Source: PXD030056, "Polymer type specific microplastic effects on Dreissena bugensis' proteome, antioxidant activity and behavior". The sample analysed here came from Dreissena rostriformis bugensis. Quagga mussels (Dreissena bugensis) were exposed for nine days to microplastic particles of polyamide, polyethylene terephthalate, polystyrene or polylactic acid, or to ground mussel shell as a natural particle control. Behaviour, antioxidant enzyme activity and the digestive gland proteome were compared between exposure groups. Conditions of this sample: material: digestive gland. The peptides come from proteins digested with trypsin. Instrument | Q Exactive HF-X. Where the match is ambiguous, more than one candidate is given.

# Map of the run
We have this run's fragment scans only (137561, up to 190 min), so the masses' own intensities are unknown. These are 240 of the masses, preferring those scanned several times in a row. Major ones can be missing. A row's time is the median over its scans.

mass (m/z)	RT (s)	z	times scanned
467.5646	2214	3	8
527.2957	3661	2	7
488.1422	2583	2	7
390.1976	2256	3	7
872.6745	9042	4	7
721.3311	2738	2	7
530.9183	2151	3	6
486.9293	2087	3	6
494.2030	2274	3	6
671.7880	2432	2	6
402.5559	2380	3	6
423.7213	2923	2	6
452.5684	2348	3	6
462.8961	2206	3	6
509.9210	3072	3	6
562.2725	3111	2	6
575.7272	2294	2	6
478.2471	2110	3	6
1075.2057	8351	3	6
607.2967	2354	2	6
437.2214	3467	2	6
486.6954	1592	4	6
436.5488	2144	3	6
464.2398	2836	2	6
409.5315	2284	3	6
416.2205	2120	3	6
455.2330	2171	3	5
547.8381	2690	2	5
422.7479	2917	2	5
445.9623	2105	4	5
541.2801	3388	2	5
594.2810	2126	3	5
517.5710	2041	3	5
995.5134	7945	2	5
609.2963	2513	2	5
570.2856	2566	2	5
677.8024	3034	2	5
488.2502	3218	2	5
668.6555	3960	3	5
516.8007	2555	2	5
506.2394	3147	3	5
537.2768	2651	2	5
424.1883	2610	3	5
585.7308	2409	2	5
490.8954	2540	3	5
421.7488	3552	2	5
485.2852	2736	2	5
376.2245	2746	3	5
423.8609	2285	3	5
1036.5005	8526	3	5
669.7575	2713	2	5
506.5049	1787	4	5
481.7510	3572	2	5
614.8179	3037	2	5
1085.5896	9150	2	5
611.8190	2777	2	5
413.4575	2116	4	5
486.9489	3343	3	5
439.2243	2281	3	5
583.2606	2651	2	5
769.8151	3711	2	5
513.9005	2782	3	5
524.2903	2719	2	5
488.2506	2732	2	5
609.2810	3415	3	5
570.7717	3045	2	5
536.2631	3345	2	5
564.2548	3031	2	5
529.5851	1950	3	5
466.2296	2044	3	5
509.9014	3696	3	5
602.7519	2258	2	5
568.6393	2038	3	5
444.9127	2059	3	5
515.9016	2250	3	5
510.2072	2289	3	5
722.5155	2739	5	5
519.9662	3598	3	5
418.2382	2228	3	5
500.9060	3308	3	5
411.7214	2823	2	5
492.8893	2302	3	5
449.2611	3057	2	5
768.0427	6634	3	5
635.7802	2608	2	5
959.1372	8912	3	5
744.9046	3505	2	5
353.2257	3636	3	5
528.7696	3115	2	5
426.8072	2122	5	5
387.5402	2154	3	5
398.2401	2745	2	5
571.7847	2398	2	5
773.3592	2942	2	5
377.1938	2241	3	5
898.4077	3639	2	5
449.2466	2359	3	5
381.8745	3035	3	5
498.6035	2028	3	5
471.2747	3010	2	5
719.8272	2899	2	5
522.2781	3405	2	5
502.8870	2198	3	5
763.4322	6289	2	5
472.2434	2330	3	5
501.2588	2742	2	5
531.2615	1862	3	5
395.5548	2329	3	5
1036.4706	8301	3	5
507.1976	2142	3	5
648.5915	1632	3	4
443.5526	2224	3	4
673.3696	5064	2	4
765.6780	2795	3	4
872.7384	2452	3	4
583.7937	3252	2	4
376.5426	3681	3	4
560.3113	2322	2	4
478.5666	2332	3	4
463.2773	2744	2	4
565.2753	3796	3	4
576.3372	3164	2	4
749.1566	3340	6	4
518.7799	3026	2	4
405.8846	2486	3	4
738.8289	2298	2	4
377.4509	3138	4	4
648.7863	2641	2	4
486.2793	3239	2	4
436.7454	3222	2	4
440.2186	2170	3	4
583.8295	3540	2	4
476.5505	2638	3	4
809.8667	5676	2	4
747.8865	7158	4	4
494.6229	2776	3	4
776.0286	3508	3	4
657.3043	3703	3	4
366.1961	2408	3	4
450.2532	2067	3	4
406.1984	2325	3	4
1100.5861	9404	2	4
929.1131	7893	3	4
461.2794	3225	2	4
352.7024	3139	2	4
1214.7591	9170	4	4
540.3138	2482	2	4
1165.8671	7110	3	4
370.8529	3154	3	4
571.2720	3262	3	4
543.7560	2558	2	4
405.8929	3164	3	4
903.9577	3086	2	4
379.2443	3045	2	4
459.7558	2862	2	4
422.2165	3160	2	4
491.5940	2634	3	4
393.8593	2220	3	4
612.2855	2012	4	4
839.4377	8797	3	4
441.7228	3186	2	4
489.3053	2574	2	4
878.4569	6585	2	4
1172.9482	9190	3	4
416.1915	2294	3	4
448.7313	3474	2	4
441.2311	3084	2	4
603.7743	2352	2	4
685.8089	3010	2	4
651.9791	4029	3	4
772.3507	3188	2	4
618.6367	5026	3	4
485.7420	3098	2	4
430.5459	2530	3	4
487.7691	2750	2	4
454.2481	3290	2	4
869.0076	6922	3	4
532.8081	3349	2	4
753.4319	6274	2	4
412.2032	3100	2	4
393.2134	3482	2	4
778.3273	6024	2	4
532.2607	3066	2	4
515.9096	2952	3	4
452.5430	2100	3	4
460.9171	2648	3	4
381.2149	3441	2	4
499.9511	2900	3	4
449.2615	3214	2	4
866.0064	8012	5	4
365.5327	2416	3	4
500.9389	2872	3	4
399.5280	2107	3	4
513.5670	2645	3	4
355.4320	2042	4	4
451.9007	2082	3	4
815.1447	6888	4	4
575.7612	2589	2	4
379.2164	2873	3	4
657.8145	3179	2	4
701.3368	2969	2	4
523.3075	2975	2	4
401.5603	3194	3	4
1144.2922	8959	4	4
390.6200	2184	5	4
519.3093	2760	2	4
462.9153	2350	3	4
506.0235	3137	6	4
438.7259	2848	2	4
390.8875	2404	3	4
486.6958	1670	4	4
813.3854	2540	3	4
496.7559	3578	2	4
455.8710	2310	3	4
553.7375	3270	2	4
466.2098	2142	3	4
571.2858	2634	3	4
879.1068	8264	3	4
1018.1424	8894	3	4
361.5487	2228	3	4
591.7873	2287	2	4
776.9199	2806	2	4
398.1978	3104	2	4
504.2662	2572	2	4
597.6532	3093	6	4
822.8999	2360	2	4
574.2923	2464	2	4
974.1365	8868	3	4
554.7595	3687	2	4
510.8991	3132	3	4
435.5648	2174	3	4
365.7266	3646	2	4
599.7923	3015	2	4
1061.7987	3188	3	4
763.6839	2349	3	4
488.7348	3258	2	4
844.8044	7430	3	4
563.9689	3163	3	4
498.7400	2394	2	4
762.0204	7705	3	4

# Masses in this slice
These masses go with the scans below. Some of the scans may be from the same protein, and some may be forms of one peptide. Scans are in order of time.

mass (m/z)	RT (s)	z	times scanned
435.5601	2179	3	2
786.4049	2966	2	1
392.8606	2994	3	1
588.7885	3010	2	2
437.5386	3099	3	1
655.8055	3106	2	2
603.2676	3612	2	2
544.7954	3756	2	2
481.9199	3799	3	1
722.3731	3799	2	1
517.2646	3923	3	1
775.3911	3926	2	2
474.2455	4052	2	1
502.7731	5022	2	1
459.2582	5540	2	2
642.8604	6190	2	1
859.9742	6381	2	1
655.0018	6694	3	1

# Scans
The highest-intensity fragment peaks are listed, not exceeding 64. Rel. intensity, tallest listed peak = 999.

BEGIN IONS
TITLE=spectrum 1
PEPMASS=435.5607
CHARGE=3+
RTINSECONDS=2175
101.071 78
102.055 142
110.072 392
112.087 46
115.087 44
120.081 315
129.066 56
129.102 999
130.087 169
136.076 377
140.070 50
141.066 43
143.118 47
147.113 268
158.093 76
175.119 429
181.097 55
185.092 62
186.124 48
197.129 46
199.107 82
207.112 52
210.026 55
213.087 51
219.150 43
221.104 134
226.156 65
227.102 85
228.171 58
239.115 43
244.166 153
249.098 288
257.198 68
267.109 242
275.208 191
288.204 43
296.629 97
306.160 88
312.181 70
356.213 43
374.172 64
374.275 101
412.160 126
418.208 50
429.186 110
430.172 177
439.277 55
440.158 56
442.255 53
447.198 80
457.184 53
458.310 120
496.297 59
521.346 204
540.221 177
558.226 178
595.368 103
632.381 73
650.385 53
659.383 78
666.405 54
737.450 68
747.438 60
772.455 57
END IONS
Annotation: y1-H2O at 129.102, immonium H at 110.072, immonium Y at 136.076, immonium F at 120.081, b2-H2O at 249.098, y1 at 147.113, b2 at 267.109, y4 at 521.346, y2 at 275.208, b4 at 558.226, b3 at 430.172, b4-H2O at 540.221, y1-NH3 at 130.087, a1 at 102.055, b3-H2O at 412.160, HYQ internal at 429.186, y3 at 374.275, PE internal at 227.102, PE-CO internal at 199.107, immonium Q at 101.071, y5-H2O at 632.381, y2-H2O at 257.198, PEF internal at 374.172, y6 at 747.438, VK internal at 228.171, y5 at 650.385, a2 at 239.115
Interpretation: EHYQPEFVKK
Reliability: firm, 99%
Runners-up: none
Source protein: Uncharacterized protein (DPMN_008360, A0A9D4N088, Dreissena polymorpha)

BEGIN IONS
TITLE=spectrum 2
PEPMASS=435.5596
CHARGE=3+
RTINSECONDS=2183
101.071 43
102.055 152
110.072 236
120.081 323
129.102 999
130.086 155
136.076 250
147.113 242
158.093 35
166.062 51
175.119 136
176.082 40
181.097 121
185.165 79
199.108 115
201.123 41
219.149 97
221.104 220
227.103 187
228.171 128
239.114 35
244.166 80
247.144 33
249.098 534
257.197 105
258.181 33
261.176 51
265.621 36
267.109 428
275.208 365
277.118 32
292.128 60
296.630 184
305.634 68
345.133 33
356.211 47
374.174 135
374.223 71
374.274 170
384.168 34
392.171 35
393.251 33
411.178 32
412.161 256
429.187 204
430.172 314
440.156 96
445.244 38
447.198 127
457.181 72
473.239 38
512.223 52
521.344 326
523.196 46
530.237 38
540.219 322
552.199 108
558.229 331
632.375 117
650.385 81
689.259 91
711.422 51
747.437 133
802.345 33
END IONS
Same precursor as scan 1 and at about the same time. Recurring here: scan 1's b3, b4, y1, y2, y3, y4, y5 and y6.
Annotation: y1-H2O at 129.102, b2-H2O at 249.098, b2 at 267.109, y2 at 275.208, b4 at 558.229, y4 at 521.344, immonium F at 120.081, b4-H2O at 540.219, b3 at 430.172, b3-H2O at 412.161, immonium Y at 136.076, y1 at 147.113, immonium H at 110.072, HYQ internal at 429.187, PE internal at 227.103, y3 at 374.274, y1-NH3 at 130.086, a1 at 102.055, y6 at 747.437, VK internal at 228.171, y5-H2O at 632.375, PE-CO internal at 199.108, y2-H2O at 257.197, FV-CO internal at 219.149, y5 at 650.385, y6(2+) at 374.223, YQ internal at 292.128, y4(2+) at 261.176, immonium Q at 101.071, PEFV internal at 473.239, a4 at 530.237, a2 at 239.114, y2-NH3 at 258.181, FV internal at 247.144, EF internal at 277.118
Interpretation: EHYQPEFVKK
Reliability: firm, 99%
Runners-up: none
Source protein: Uncharacterized protein (DPMN_008360, A0A9D4N088, Dreissena polymorpha)
Apparently also in the isolation window: IVEC[Carbamidomethyl]IHC[Carbamidomethyl]GC[Carbamidomethyl]R/3 at m/z 435.20, with y1 at 175.119, y3 at 392.171, y4 at 552.199, y5 at 689.259, y6 at 802.345

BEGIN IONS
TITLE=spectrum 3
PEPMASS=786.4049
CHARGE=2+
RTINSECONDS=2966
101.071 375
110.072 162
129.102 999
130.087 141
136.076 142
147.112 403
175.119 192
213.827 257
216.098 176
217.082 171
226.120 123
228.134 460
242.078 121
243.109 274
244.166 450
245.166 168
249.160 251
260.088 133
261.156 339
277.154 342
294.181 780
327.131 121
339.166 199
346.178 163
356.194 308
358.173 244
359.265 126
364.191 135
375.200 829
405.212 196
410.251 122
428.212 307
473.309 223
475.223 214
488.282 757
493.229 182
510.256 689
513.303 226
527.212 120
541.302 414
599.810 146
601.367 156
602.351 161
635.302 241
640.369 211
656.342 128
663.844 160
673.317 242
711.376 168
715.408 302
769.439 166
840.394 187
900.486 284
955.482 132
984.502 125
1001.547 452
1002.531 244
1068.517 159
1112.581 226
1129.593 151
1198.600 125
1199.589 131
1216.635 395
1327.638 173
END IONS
Annotation: y1-H2O at 129.102, y3 at 375.200, y4 at 488.282, b2 at 228.134, y9 at 1001.547, y1 at 147.112, y11 at 1216.635, immonium Q at 101.071, y2 at 261.156, b3 at 356.194, y6 at 715.408, y8 at 900.486, y3-NH3 at 358.173, y10-NH3 at 1112.581, b3-NH3 at 339.166, b8-NH3 at 840.394, y12-H2O(2+) at 663.844, y5 at 601.367, y10 at 1129.593, y11-H2O(2+) at 599.810, y1-NH3 at 130.087, y11-NH3 at 1199.589, y9-NH3 at 984.502
Interpretation: LNQSQTNANIINNK
Reliability: good, 90%
Runners-up: none
Source protein: CAP-Gly domain-containing protein (DPMN_007146, A0A9D4MVN1, Dreissena polymorpha)

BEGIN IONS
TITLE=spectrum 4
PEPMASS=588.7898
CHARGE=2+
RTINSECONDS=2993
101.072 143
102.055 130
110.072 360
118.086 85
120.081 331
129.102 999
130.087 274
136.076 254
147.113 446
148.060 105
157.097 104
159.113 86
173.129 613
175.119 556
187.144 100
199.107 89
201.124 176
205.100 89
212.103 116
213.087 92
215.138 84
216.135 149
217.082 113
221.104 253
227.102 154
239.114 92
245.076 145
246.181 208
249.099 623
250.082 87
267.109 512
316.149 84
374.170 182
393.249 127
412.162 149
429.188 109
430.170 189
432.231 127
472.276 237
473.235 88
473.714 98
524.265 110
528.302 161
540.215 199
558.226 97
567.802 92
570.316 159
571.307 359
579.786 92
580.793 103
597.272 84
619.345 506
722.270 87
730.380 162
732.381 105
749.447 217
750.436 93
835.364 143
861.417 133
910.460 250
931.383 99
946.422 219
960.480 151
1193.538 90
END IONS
Against scan 2, this peptide measures about 128.09 Da lighter. Recurring here: scan 2's b2, b3, b4 and y1. Shifted by that mass: scan 2's y3 to 246.181 (y2 here), y4 to 393.249 (y3 here), y6 to 619.345 (y5 here).
Annotation: y1-H2O at 129.102, b2-H2O at 249.099, b2 at 267.109, y5 at 619.345, y1 at 147.113, immonium H at 110.072, immonium F at 120.081, y1-NH3 at 130.087, immonium Y at 136.076, y7 at 910.460, y2 at 246.181, b4-H2O at 540.215, b3 at 430.170, PEF internal at 374.170, y6-NH3 at 730.380, PE internal at 227.102, b3-H2O at 412.162, immonium Q at 101.072, a1 at 102.055, y3 at 393.249, y8(2+) at 524.265, HYQ internal at 429.188, b7 at 931.383, b4 at 558.226, a2 at 239.114, p-H2O(2+) at 579.786, PE-CO internal at 199.107, PEFV internal at 473.235
Interpretation: EHYQPEFVK
Reliability: firm, 99%
Runners-up: none
Source protein: Uncharacterized protein (DPMN_008360, A0A9D4N088, Dreissena polymorpha)

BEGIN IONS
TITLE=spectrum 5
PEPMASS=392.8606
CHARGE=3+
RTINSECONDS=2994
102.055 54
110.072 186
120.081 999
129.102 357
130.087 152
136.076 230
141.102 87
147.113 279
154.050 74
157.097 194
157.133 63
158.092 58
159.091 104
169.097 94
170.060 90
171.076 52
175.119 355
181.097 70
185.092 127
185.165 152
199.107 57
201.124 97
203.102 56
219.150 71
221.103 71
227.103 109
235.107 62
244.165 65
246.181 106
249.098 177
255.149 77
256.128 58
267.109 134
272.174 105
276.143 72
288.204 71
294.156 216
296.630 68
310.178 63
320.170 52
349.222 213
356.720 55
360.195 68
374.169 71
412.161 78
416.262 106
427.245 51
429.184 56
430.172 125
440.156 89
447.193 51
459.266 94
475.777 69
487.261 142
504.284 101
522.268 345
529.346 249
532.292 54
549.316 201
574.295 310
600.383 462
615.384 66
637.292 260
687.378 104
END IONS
The same neutral mass as scan 4, at another charge and at about the same time. The peaks in common include scan 4's b2, b3, y1 and y2.
Annotation: immonium F at 120.081, y1-H2O at 129.102, y1 at 147.113, immonium Y at 136.076, immonium H at 110.072, b2-H2O at 249.098, y1-NH3 at 130.087, b2 at 267.109, b3 at 430.172, y2 at 246.181, y4-H2O at 504.284, b3-H2O at 412.161, PEF internal at 374.169, y5(2+) at 310.178, a1 at 102.055
Interpretation: EHYQPEFVK
Reliability: firm, 99%
Runners-up: none
Source protein: Uncharacterized protein (DPMN_008360, A0A9D4N088, Dreissena polymorpha)

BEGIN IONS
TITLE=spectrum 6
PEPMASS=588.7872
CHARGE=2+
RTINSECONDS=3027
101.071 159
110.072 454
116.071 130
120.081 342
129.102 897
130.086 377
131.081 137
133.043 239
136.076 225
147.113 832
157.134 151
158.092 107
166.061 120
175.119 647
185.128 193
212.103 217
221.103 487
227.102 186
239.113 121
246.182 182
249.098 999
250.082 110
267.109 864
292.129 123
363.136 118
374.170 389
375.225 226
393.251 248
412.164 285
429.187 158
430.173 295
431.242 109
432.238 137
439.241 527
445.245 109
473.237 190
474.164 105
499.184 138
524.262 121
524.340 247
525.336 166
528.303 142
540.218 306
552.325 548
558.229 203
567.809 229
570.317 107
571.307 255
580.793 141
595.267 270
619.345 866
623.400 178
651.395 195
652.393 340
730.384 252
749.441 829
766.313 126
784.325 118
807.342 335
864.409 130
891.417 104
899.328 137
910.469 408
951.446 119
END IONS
Same neutral mass as scan 5, at another charge. Shared peaks include that scan's b2, b3, y1 and y2.
Annotation: b2-H2O at 249.098, y1-H2O at 129.102, y5 at 619.345, b2 at 267.109, y1 at 147.113, immonium H at 110.072, y7 at 910.469, PEF internal at 374.170, y1-NH3 at 130.086, immonium F at 120.081, b4-H2O at 540.218, b3 at 430.173, b3-H2O at 412.164, y6-NH3 at 730.384, y3 at 393.251, immonium Y at 136.076, b4 at 558.229, PEFV internal at 473.237, PE internal at 227.102, y2 at 246.182, immonium Q at 101.071, HYQ internal at 429.187, b6-H2O at 766.313, YQ internal at 292.129, a2 at 239.113, y8(2+) at 524.262, b6 at 784.325
Interpretation: EHYQPEFVK
Reliability: firm, 99%
Runners-up: none
Source protein: Uncharacterized protein (DPMN_008360, A0A9D4N088, Dreissena polymorpha)

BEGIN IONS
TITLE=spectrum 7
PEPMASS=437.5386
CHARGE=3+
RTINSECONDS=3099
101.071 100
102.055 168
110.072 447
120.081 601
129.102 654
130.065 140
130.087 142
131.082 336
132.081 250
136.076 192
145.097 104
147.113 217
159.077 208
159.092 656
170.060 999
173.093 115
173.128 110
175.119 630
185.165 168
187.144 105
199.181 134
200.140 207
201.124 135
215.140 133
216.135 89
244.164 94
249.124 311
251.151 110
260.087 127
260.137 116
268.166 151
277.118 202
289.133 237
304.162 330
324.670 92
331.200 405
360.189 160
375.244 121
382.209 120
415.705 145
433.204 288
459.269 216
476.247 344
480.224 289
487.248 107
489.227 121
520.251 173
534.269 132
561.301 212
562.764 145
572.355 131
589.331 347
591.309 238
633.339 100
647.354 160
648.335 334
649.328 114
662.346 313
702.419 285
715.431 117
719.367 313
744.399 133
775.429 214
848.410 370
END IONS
Annotation: immonium W at 159.092, y1 at 175.119, immonium F at 120.081, y7 at 848.410, y5 at 648.335, y2 at 304.162, y6 at 719.367, y8-H2O(2+) at 480.224, y3 at 433.204, y4 at 561.301, immonium E at 102.055, y6(2+) at 360.189, y9(2+) at 562.764, y7-H2O(2+) at 415.705, y8(2+) at 489.227, y5(2+) at 324.670
Interpretation: WFEEASKEER
Reliability: firm, 99%
Runners-up: none
Source protein: Ferritin (DPMN_167929, A0A9D4IZ26, Dreissena polymorpha)

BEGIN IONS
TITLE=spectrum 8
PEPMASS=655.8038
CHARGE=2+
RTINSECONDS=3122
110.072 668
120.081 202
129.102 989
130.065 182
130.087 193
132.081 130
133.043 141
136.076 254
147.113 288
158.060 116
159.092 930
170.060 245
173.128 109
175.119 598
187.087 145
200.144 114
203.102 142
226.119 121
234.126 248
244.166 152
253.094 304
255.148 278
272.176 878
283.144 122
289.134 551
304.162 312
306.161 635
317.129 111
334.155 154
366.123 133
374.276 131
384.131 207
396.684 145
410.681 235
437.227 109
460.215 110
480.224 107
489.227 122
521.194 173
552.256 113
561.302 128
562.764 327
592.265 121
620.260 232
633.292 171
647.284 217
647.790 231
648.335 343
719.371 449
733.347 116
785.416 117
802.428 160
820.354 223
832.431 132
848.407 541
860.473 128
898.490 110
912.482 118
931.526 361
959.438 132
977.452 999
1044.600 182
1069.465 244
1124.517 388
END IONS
Same neutral mass as scan 7, at another charge and at about the same time. Shared peaks include that scan's y1, y2, y4, y5, y6, y7, y8(2+) and y9(2+).
Annotation: y8 at 977.452, immonium W at 159.092, a2 at 306.161, y1 at 175.119, y7 at 848.407, y6 at 719.371, y9 at 1124.517, y5 at 648.335, y9(2+) at 562.764, y2 at 304.162, p-NH3(2+) 13C at 647.790, p-NH3(2+) at 647.284, immonium F at 120.081, b2 at 334.155, y8-H2O at 959.438, y4 at 561.302, y8(2+) at 489.227, y8-H2O(2+) at 480.224
Interpretation: WFEEASKEER
Reliability: firm, 99%
Runners-up: none
Source protein: Ferritin (DPMN_167929, A0A9D4IZ26, Dreissena polymorpha)
Apparently also in the isolation window: WIHDMHVIANEKDKVK/3 at m/z 655.01, with y1 at 147.113, y3 at 374.276, b3 at 437.227, b4 at 552.256, b6 at 820.354, y8 at 931.526, y9 at 1044.600

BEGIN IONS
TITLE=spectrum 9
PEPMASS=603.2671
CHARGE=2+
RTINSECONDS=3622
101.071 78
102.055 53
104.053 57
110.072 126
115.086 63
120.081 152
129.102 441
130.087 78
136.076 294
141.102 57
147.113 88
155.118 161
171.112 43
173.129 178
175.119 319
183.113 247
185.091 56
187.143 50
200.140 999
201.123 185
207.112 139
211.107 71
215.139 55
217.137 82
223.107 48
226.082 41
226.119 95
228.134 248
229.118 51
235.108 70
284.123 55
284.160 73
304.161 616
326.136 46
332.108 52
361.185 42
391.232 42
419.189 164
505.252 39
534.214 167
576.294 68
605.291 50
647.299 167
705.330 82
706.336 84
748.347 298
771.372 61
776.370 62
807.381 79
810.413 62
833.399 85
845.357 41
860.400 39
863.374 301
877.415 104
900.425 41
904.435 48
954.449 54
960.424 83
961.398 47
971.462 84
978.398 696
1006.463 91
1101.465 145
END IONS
Annotation: a2 at 200.140, y8 at 978.398, y2 at 304.161, y1 at 175.119, y7 at 863.374, y6 at 748.347, b2 at 228.134, LD-CO internal at 201.123, y5 at 647.299, y4 at 534.214, y3 at 419.189, b2-NH3 at 211.107, TI internal at 215.139, immonium E at 102.055, DDT internal at 332.108, LD internal at 229.118, TI-CO internal at 187.143, b3-NH3 at 326.136, y7-H2O at 845.357
Interpretation: NLDDTIDDER
Reliability: firm, 99%
Runners-up: none
Source protein: RRM domain-containing protein (DPMN_183033, A0A9D4DQB0, Dreissena polymorpha)

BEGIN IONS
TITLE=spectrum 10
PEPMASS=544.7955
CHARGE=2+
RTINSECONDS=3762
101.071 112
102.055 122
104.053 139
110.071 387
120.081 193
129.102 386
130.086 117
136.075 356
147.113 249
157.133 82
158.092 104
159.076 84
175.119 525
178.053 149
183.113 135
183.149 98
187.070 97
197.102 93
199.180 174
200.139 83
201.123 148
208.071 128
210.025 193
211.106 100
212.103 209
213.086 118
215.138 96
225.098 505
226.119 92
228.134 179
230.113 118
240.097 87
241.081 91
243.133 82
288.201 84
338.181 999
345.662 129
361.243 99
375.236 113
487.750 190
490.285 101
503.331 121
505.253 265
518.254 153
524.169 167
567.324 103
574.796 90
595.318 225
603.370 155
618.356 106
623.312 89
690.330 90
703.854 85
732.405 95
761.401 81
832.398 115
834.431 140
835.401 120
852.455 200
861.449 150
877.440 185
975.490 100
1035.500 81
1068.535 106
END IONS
Annotation: y1-H2O at 129.102, y1 at 147.113, b2 at 228.134, y5 at 603.370, y7 at 861.449, immonium E at 102.055, y1-NH3 at 130.086, y4 at 490.285, y8 at 975.490, b2-NH3 at 211.106, y3 at 361.243, y6 at 732.405, a2 at 200.139
Interpretation: LNEEIETIK
Reliability: good, 90%
Runners-up: none
Source protein: CAP-Gly domain-containing protein (DPMN_007146, A0A9D4MVN1, Dreissena polymorpha)

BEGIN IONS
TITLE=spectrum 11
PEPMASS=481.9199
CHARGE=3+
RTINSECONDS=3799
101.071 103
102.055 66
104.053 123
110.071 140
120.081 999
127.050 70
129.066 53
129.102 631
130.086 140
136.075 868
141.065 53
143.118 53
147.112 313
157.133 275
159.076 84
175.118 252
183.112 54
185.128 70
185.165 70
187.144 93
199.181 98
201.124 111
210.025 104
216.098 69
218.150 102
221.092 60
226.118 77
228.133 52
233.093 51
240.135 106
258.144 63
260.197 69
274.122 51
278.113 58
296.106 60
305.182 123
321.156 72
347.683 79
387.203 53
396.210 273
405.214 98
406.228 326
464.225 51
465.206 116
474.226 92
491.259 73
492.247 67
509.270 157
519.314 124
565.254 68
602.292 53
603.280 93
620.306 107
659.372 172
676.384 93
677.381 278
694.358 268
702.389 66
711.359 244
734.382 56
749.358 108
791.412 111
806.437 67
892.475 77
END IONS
Annotation: immonium F at 120.081, y1-H2O at 129.102, y4 at 406.228, y1 at 147.112, y7 at 677.381, y11(3+) at 396.210, y7-H2O at 659.372, y1-NH3 at 130.086, y5 at 519.314, y3 at 305.182, y2-NH3 at 201.124, b6-H2O at 749.358, b5 at 620.306, b2-H2O at 240.135, immonium Q at 101.071, y2 at 218.150, b3 at 405.214, b5-NH3 at 603.280, b4-H2O at 474.226, y8-H2O at 806.437, b4 at 492.247, immonium E at 102.055, b2 at 258.144, b5-H2O at 602.292, b3-H2O at 387.203
Interpretation: KEFSQFGTITSAK
Reliability: firm, 99%
Runners-up: none
Source protein: RRM domain-containing protein (DPMN_183033, A0A9D4DQB0, Dreissena polymorpha)

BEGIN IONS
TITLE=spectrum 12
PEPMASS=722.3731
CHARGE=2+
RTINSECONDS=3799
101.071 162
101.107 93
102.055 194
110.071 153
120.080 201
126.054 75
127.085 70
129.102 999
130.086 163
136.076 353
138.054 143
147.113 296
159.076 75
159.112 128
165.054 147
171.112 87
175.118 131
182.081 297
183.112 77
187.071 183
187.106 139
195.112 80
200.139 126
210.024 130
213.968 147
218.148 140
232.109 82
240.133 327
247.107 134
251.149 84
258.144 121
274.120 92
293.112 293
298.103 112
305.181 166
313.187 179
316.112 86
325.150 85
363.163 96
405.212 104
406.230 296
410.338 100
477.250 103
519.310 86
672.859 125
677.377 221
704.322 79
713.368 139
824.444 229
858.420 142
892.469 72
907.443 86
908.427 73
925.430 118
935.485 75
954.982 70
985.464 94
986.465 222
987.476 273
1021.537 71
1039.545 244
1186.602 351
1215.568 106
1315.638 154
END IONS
Same neutral mass as scan 11, at another charge and at about the same time. The peaks in common include that scan's b2, b3, y1, y2, y3, y4, y5 and y7.
Annotation: y1-H2O at 129.102, y11 at 1186.602, b2-H2O at 240.133, y1 at 147.113, y4 at 406.230, y10 at 1039.545, y8 at 824.444, y7 at 677.377, immonium F at 120.080, immonium E at 102.055, y3 at 305.181, y1-NH3 at 130.086, immonium Q at 101.071, y12 at 1315.638, y2 at 218.148, p-H2O(2+) at 713.368, y2-H2O at 200.139, b2 at 258.144, b8 at 925.430, b3 at 405.212, FSQ internal at 363.163, a1 at 101.107, y5 at 519.310, b8-H2O at 907.443, y9-NH3 at 935.485, y10-H2O at 1021.537
Interpretation: KEFSQFGTITSAK
Reliability: good, 90%
Runners-up: none
Source protein: RRM domain-containing protein (DPMN_183033, A0A9D4DQB0, Dreissena polymorpha)

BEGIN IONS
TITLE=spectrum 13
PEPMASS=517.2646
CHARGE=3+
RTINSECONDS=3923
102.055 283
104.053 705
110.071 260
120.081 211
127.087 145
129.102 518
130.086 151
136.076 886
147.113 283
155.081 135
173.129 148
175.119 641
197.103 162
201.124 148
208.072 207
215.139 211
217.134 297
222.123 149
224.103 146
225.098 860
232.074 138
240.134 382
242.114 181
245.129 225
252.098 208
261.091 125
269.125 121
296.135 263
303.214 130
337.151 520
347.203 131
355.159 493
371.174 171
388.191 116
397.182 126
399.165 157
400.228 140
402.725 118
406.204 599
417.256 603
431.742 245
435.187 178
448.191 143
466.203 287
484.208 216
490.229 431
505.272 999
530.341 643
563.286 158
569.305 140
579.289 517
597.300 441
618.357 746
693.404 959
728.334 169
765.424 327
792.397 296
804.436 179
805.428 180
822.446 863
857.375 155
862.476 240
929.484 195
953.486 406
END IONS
Annotation: y5 at 693.404, immonium Y at 136.076, y6 at 822.446, b2 at 225.098, immonium M at 104.053, y4 at 530.341, y1 at 175.119, y3 at 417.256, b6-H2O at 579.289, b6 at 597.300, y7 at 953.486, b5-H2O at 466.203, immonium E at 102.055, b3 at 296.135, immonium H at 110.071, b5 at 484.208, y6-NH3 at 805.428, y6-H2O at 804.436, b7 at 728.334, a2 at 197.103, b8 at 857.375, SL internal at 201.124, SL-CO internal at 173.129, a6 at 569.305, y3-NH3 at 400.228, y5(2+) at 347.203, y2 at 303.214, b4 at 397.182, ME internal at 261.091, y6-H2O(2+) at 402.725
Interpretation: SHATSLMEYINKR
Reliability: firm, 99%
Runners-up: none
Source protein: Ferritin (DPMN_167929, A0A9D4IZ26, Dreissena polymorpha)

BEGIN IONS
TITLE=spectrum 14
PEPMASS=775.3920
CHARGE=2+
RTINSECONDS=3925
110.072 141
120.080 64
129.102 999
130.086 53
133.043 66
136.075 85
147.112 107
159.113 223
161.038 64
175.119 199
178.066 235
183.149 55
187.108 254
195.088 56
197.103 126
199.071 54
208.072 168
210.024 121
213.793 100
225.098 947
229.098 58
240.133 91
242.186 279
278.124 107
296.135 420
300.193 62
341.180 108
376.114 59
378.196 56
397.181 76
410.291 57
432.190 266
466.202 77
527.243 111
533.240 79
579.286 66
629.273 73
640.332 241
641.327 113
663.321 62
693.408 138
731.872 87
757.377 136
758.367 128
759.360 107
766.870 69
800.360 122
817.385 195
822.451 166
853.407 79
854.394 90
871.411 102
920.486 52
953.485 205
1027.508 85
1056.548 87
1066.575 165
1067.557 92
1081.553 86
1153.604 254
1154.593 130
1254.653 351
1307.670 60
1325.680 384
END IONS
The same neutral mass as scan 13, in a different charge state and at about the same time. Shared peaks include that scan's b2, b3, b4, y1, y5, y6 and y7.
Annotation: b2 at 225.098, b3 at 296.135, y11 at 1325.680, y10 at 1254.653, y9 at 1153.604, y7 at 953.485, y1 at 175.119, y6 at 822.451, y8 at 1066.575, immonium H at 110.072, y5 at 693.408, a2 at 197.103, b3-H2O at 278.124, y12(2+) at 731.872, immonium Y at 136.075, b5-H2O at 466.202, b4 at 397.181, p-NH3(2+) at 766.870, b6-H2O at 579.286, y11-H2O at 1307.670
Interpretation: SHATSLMEYINKR
Reliability: firm, 99%
Runners-up: none
Source protein: Ferritin (DPMN_167929, A0A9D4IZ26, Dreissena polymorpha)

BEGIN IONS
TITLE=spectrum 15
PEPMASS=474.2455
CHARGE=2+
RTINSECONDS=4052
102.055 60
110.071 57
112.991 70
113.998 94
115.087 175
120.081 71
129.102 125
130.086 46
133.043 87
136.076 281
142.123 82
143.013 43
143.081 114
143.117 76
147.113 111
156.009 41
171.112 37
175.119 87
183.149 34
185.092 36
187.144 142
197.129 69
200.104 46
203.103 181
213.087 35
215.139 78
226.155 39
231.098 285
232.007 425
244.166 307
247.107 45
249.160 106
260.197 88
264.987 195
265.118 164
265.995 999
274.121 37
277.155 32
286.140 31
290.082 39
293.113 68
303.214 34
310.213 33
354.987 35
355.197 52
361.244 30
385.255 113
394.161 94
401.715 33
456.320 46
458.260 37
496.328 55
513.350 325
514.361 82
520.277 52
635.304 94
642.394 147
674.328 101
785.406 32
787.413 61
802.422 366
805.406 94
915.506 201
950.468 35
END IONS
Annotation: y2 at 244.166, a2 at 115.087, y1-H2O at 129.102, b2 at 143.081, y1 at 147.113, y5 at 635.304, y7 at 805.406, immonium F at 120.081, immonium E at 102.055, y4 at 520.277, y3-H2O at 355.197, y1-NH3 at 130.086, b3 at 200.104, y2-H2O at 226.155
Interpretation: AAGIDFEPK
Reliability: firm, 99%
Runners-up: none
Source protein: Uncharacterized protein (DPMN_008360, A0A9D4N088, Dreissena polymorpha)
Apparently also in the isolation window: ITEYLC[Carbamidomethyl]EPLRK/3 at m/z 474.59, with b2 at 215.139, y2 at 303.214, y4 at 513.350, y5 at 642.394, y6 at 802.422, y7 at 915.506

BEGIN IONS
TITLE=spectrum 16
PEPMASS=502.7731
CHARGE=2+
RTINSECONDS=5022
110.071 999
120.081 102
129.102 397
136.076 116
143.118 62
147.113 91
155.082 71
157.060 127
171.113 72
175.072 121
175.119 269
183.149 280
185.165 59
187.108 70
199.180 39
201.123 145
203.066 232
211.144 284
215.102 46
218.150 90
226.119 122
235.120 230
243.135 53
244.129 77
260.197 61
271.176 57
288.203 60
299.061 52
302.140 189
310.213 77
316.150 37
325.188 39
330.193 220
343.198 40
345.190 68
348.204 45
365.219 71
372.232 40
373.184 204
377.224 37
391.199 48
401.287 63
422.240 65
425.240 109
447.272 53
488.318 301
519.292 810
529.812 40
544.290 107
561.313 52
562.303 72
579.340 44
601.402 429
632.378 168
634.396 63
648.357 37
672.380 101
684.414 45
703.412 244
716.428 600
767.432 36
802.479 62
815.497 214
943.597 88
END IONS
Annotation: y5 at 519.292, y1-H2O at 129.102, y7 at 703.412, b2 at 203.066, PGFA internal at 373.184, y6 at 632.378, y2-NH3 at 201.123, a2 at 175.072, immonium F at 120.081, y1 at 147.113, y2 at 218.150, y3 at 365.219, y4 at 422.240, y8 at 802.479
Interpretation: SDVALPGFAK
Reliability: firm, 99%
Runners-up: none
Source protein: Ferritin (DPMN_167929, A0A9D4IZ26, Dreissena polymorpha)

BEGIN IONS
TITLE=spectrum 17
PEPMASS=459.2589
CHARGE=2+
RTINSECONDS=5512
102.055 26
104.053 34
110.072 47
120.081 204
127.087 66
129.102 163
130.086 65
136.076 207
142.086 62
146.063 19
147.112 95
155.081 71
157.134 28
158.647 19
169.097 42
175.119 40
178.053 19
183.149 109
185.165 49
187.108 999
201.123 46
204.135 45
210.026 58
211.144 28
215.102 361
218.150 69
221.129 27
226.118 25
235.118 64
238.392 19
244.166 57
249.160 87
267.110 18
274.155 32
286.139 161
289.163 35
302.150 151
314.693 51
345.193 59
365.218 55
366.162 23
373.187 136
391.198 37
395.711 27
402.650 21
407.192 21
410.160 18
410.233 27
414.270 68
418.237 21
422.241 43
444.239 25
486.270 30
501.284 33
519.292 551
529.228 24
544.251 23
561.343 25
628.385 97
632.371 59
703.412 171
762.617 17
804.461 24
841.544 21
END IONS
Compared with scan 16, this peptide measures about 87.03 Da lighter. Shared peaks include scan 16's y1, y2, y3, y4, y5, y6 and y7.
Annotation: a2 at 187.108, y5 at 519.292, b2 at 215.102, immonium F at 120.081, y7 at 703.412, y1-H2O at 129.102, b3 at 286.139, PGF internal at 302.150, PGFA internal at 373.187, LP-CO internal at 183.149, y1 at 147.112, PG internal at 155.081, y2 at 218.150, PG-CO internal at 127.087, y1-NH3 at 130.086, y6 at 632.371, y3 at 365.218, y2-NH3 at 201.123, y4 at 422.241, LP internal at 211.144
Interpretation: DVALPGFAK
Reliability: firm, 99%
Runners-up: none
Source protein: Ferritin (DPMN_167929, A0A9D4IZ26, Dreissena polymorpha)

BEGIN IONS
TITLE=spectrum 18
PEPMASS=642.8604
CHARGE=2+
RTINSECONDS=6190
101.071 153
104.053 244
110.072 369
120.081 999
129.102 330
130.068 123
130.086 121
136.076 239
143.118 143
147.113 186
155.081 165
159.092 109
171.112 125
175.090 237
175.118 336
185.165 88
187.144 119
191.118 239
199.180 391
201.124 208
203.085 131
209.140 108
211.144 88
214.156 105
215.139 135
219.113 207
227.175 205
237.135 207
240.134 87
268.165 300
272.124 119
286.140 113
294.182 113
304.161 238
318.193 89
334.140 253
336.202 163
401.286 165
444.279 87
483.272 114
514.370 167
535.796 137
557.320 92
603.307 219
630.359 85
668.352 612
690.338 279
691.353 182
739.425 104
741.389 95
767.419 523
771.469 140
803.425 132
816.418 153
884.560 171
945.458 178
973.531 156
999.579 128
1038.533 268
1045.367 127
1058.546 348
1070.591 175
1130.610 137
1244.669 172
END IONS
Annotation: y1 at 175.118, y6 at 690.338, y2 at 304.161, y5 at 603.307, y10 at 1070.591, y9 at 973.531, y10(2+) at 535.796, b2 at 215.139, y7 at 803.425, a2 at 187.144, b3-H2O at 294.182
Interpretation: LTPGLLSAIDER
Reliability: firm, 99%
Runners-up: none
Source protein: Nuclear protein MDM1 (DPMN_016350, A0A9D4NCS5, Dreissena polymorpha)
Apparently also in the isolation window: MAESEHNMDLEQILIR/3 at m/z 643.64, with b2 at 203.085, y3 at 401.286, y4 at 514.370, y6 at 771.469, y7 at 884.560, y8 at 999.579, b9 at 1045.367, y10 at 1244.669

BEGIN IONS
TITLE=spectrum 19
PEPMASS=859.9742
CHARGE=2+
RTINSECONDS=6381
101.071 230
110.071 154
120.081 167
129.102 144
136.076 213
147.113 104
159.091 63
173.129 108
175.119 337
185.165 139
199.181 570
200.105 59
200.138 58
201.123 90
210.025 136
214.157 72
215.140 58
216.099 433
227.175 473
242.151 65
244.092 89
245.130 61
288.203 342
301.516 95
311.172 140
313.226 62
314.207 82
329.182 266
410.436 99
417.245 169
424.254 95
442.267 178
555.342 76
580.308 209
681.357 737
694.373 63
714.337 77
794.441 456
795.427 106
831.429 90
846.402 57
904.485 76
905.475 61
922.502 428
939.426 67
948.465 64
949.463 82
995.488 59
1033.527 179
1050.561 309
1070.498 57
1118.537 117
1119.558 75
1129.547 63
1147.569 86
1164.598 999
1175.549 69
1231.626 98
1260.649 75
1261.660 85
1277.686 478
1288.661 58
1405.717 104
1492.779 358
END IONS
Annotation: nothing assigned
Interpretation: unidentified

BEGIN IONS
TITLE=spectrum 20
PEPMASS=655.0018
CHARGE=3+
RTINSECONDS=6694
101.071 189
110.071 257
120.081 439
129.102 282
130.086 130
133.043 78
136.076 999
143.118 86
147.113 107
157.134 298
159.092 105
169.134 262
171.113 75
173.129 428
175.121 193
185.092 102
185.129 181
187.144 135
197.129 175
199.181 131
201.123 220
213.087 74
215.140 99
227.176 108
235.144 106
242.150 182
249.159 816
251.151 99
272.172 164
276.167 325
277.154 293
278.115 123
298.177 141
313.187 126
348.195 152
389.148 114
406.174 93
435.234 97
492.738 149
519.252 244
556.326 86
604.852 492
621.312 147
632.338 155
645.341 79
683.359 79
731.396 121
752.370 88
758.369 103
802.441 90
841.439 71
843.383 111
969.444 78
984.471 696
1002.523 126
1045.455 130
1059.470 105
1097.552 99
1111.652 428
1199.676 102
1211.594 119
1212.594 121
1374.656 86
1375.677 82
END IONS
Annotation: immonium Y at 136.076, a2 at 249.159, y7 at 984.471, b2 at 277.154, immonium H at 110.071, IQYN internal at 519.252, y1 at 175.121, immonium Q at 101.071, y2 at 272.172, b3 at 348.195, y7(2+) at 492.738, y4 at 621.312, AIQ internal at 313.187, y9 13C at 1212.594, y9 at 1211.594, immonium W at 159.092, y5 at 758.369, y8 at 1097.552, y3 at 435.234, QYN internal at 406.174, y10 at 1374.656
Interpretation: YIAIQYNLPEHWYPR
Reliability: firm, 99%
Runners-up: none
Source protein: Uncharacterized protein (DPMN_008360, A0A9D4N088, Dreissena polymorpha)

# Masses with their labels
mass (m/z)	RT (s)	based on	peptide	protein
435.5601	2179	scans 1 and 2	EHYQPEFVKK	Uncharacterized protein (A0A9D4N088)
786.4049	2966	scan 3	LNQSQTNANIINNK	CAP-Gly domain-containing protein (A0A9D4MVN1)
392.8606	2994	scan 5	EHYQPEFVK	Uncharacterized protein (A0A9D4N088)
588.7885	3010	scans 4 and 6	EHYQPEFVK	Uncharacterized protein (A0A9D4N088)
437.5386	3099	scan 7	WFEEASKEER	Ferritin (A0A9D4IZ26)
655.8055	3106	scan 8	WFEEASKEER	Ferritin (A0A9D4IZ26)
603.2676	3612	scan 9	NLDDTIDDER	RRM domain-containing protein (A0A9D4DQB0)
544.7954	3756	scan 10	LNEEIETIK	CAP-Gly domain-containing protein (A0A9D4MVN1)
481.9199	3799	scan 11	KEFSQFGTITSAK	RRM domain-containing protein (A0A9D4DQB0)
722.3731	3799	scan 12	KEFSQFGTITSAK	RRM domain-containing protein (A0A9D4DQB0)
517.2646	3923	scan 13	SHATSLMEYINKR	Ferritin (A0A9D4IZ26)
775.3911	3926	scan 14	SHATSLMEYINKR	Ferritin (A0A9D4IZ26)
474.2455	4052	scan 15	AAGIDFEPK	Uncharacterized protein (A0A9D4N088)
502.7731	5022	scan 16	SDVALPGFAK	Ferritin (A0A9D4IZ26)
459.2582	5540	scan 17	DVALPGFAK	Ferritin (A0A9D4IZ26)
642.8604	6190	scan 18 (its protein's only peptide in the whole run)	LTPGLLSAIDER	Nuclear protein MDM1 (A0A9D4NCS5) (rests on one peptide)
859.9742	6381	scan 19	unassigned	-
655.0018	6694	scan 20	YIAIQYNLPEHWYPR	Uncharacterized protein (A0A9D4N088)

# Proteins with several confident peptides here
- Scans 1, 2, 4, 5, 6, 15 and 20: 4 peptides of Uncharacterized protein (DPMN_008360, A0A9D4N088, Dreissena polymorpha). These scans cover residues 23-31, 39-48 and 73-87 of its 231 residues.
- Scans 3 and 10: 2 peptides of CAP-Gly domain-containing protein (DPMN_007146, A0A9D4MVN1, Dreissena polymorpha). These scans cover residues 1097-1105 and 1185-1198 of its 1564 residues.
- Scans 7, 8, 13, 14, 16 and 17: 4 peptides of Ferritin (DPMN_167929, A0A9D4IZ26, Dreissena polymorpha). These scans cover residues 54-86 of its 298 residues.
- Scans 9, 11 and 12: 2 peptides of RRM domain-containing protein (DPMN_183033, A0A9D4DQB0, Dreissena polymorpha). These scans cover residues 13-22 and 25-37 of its 52 residues.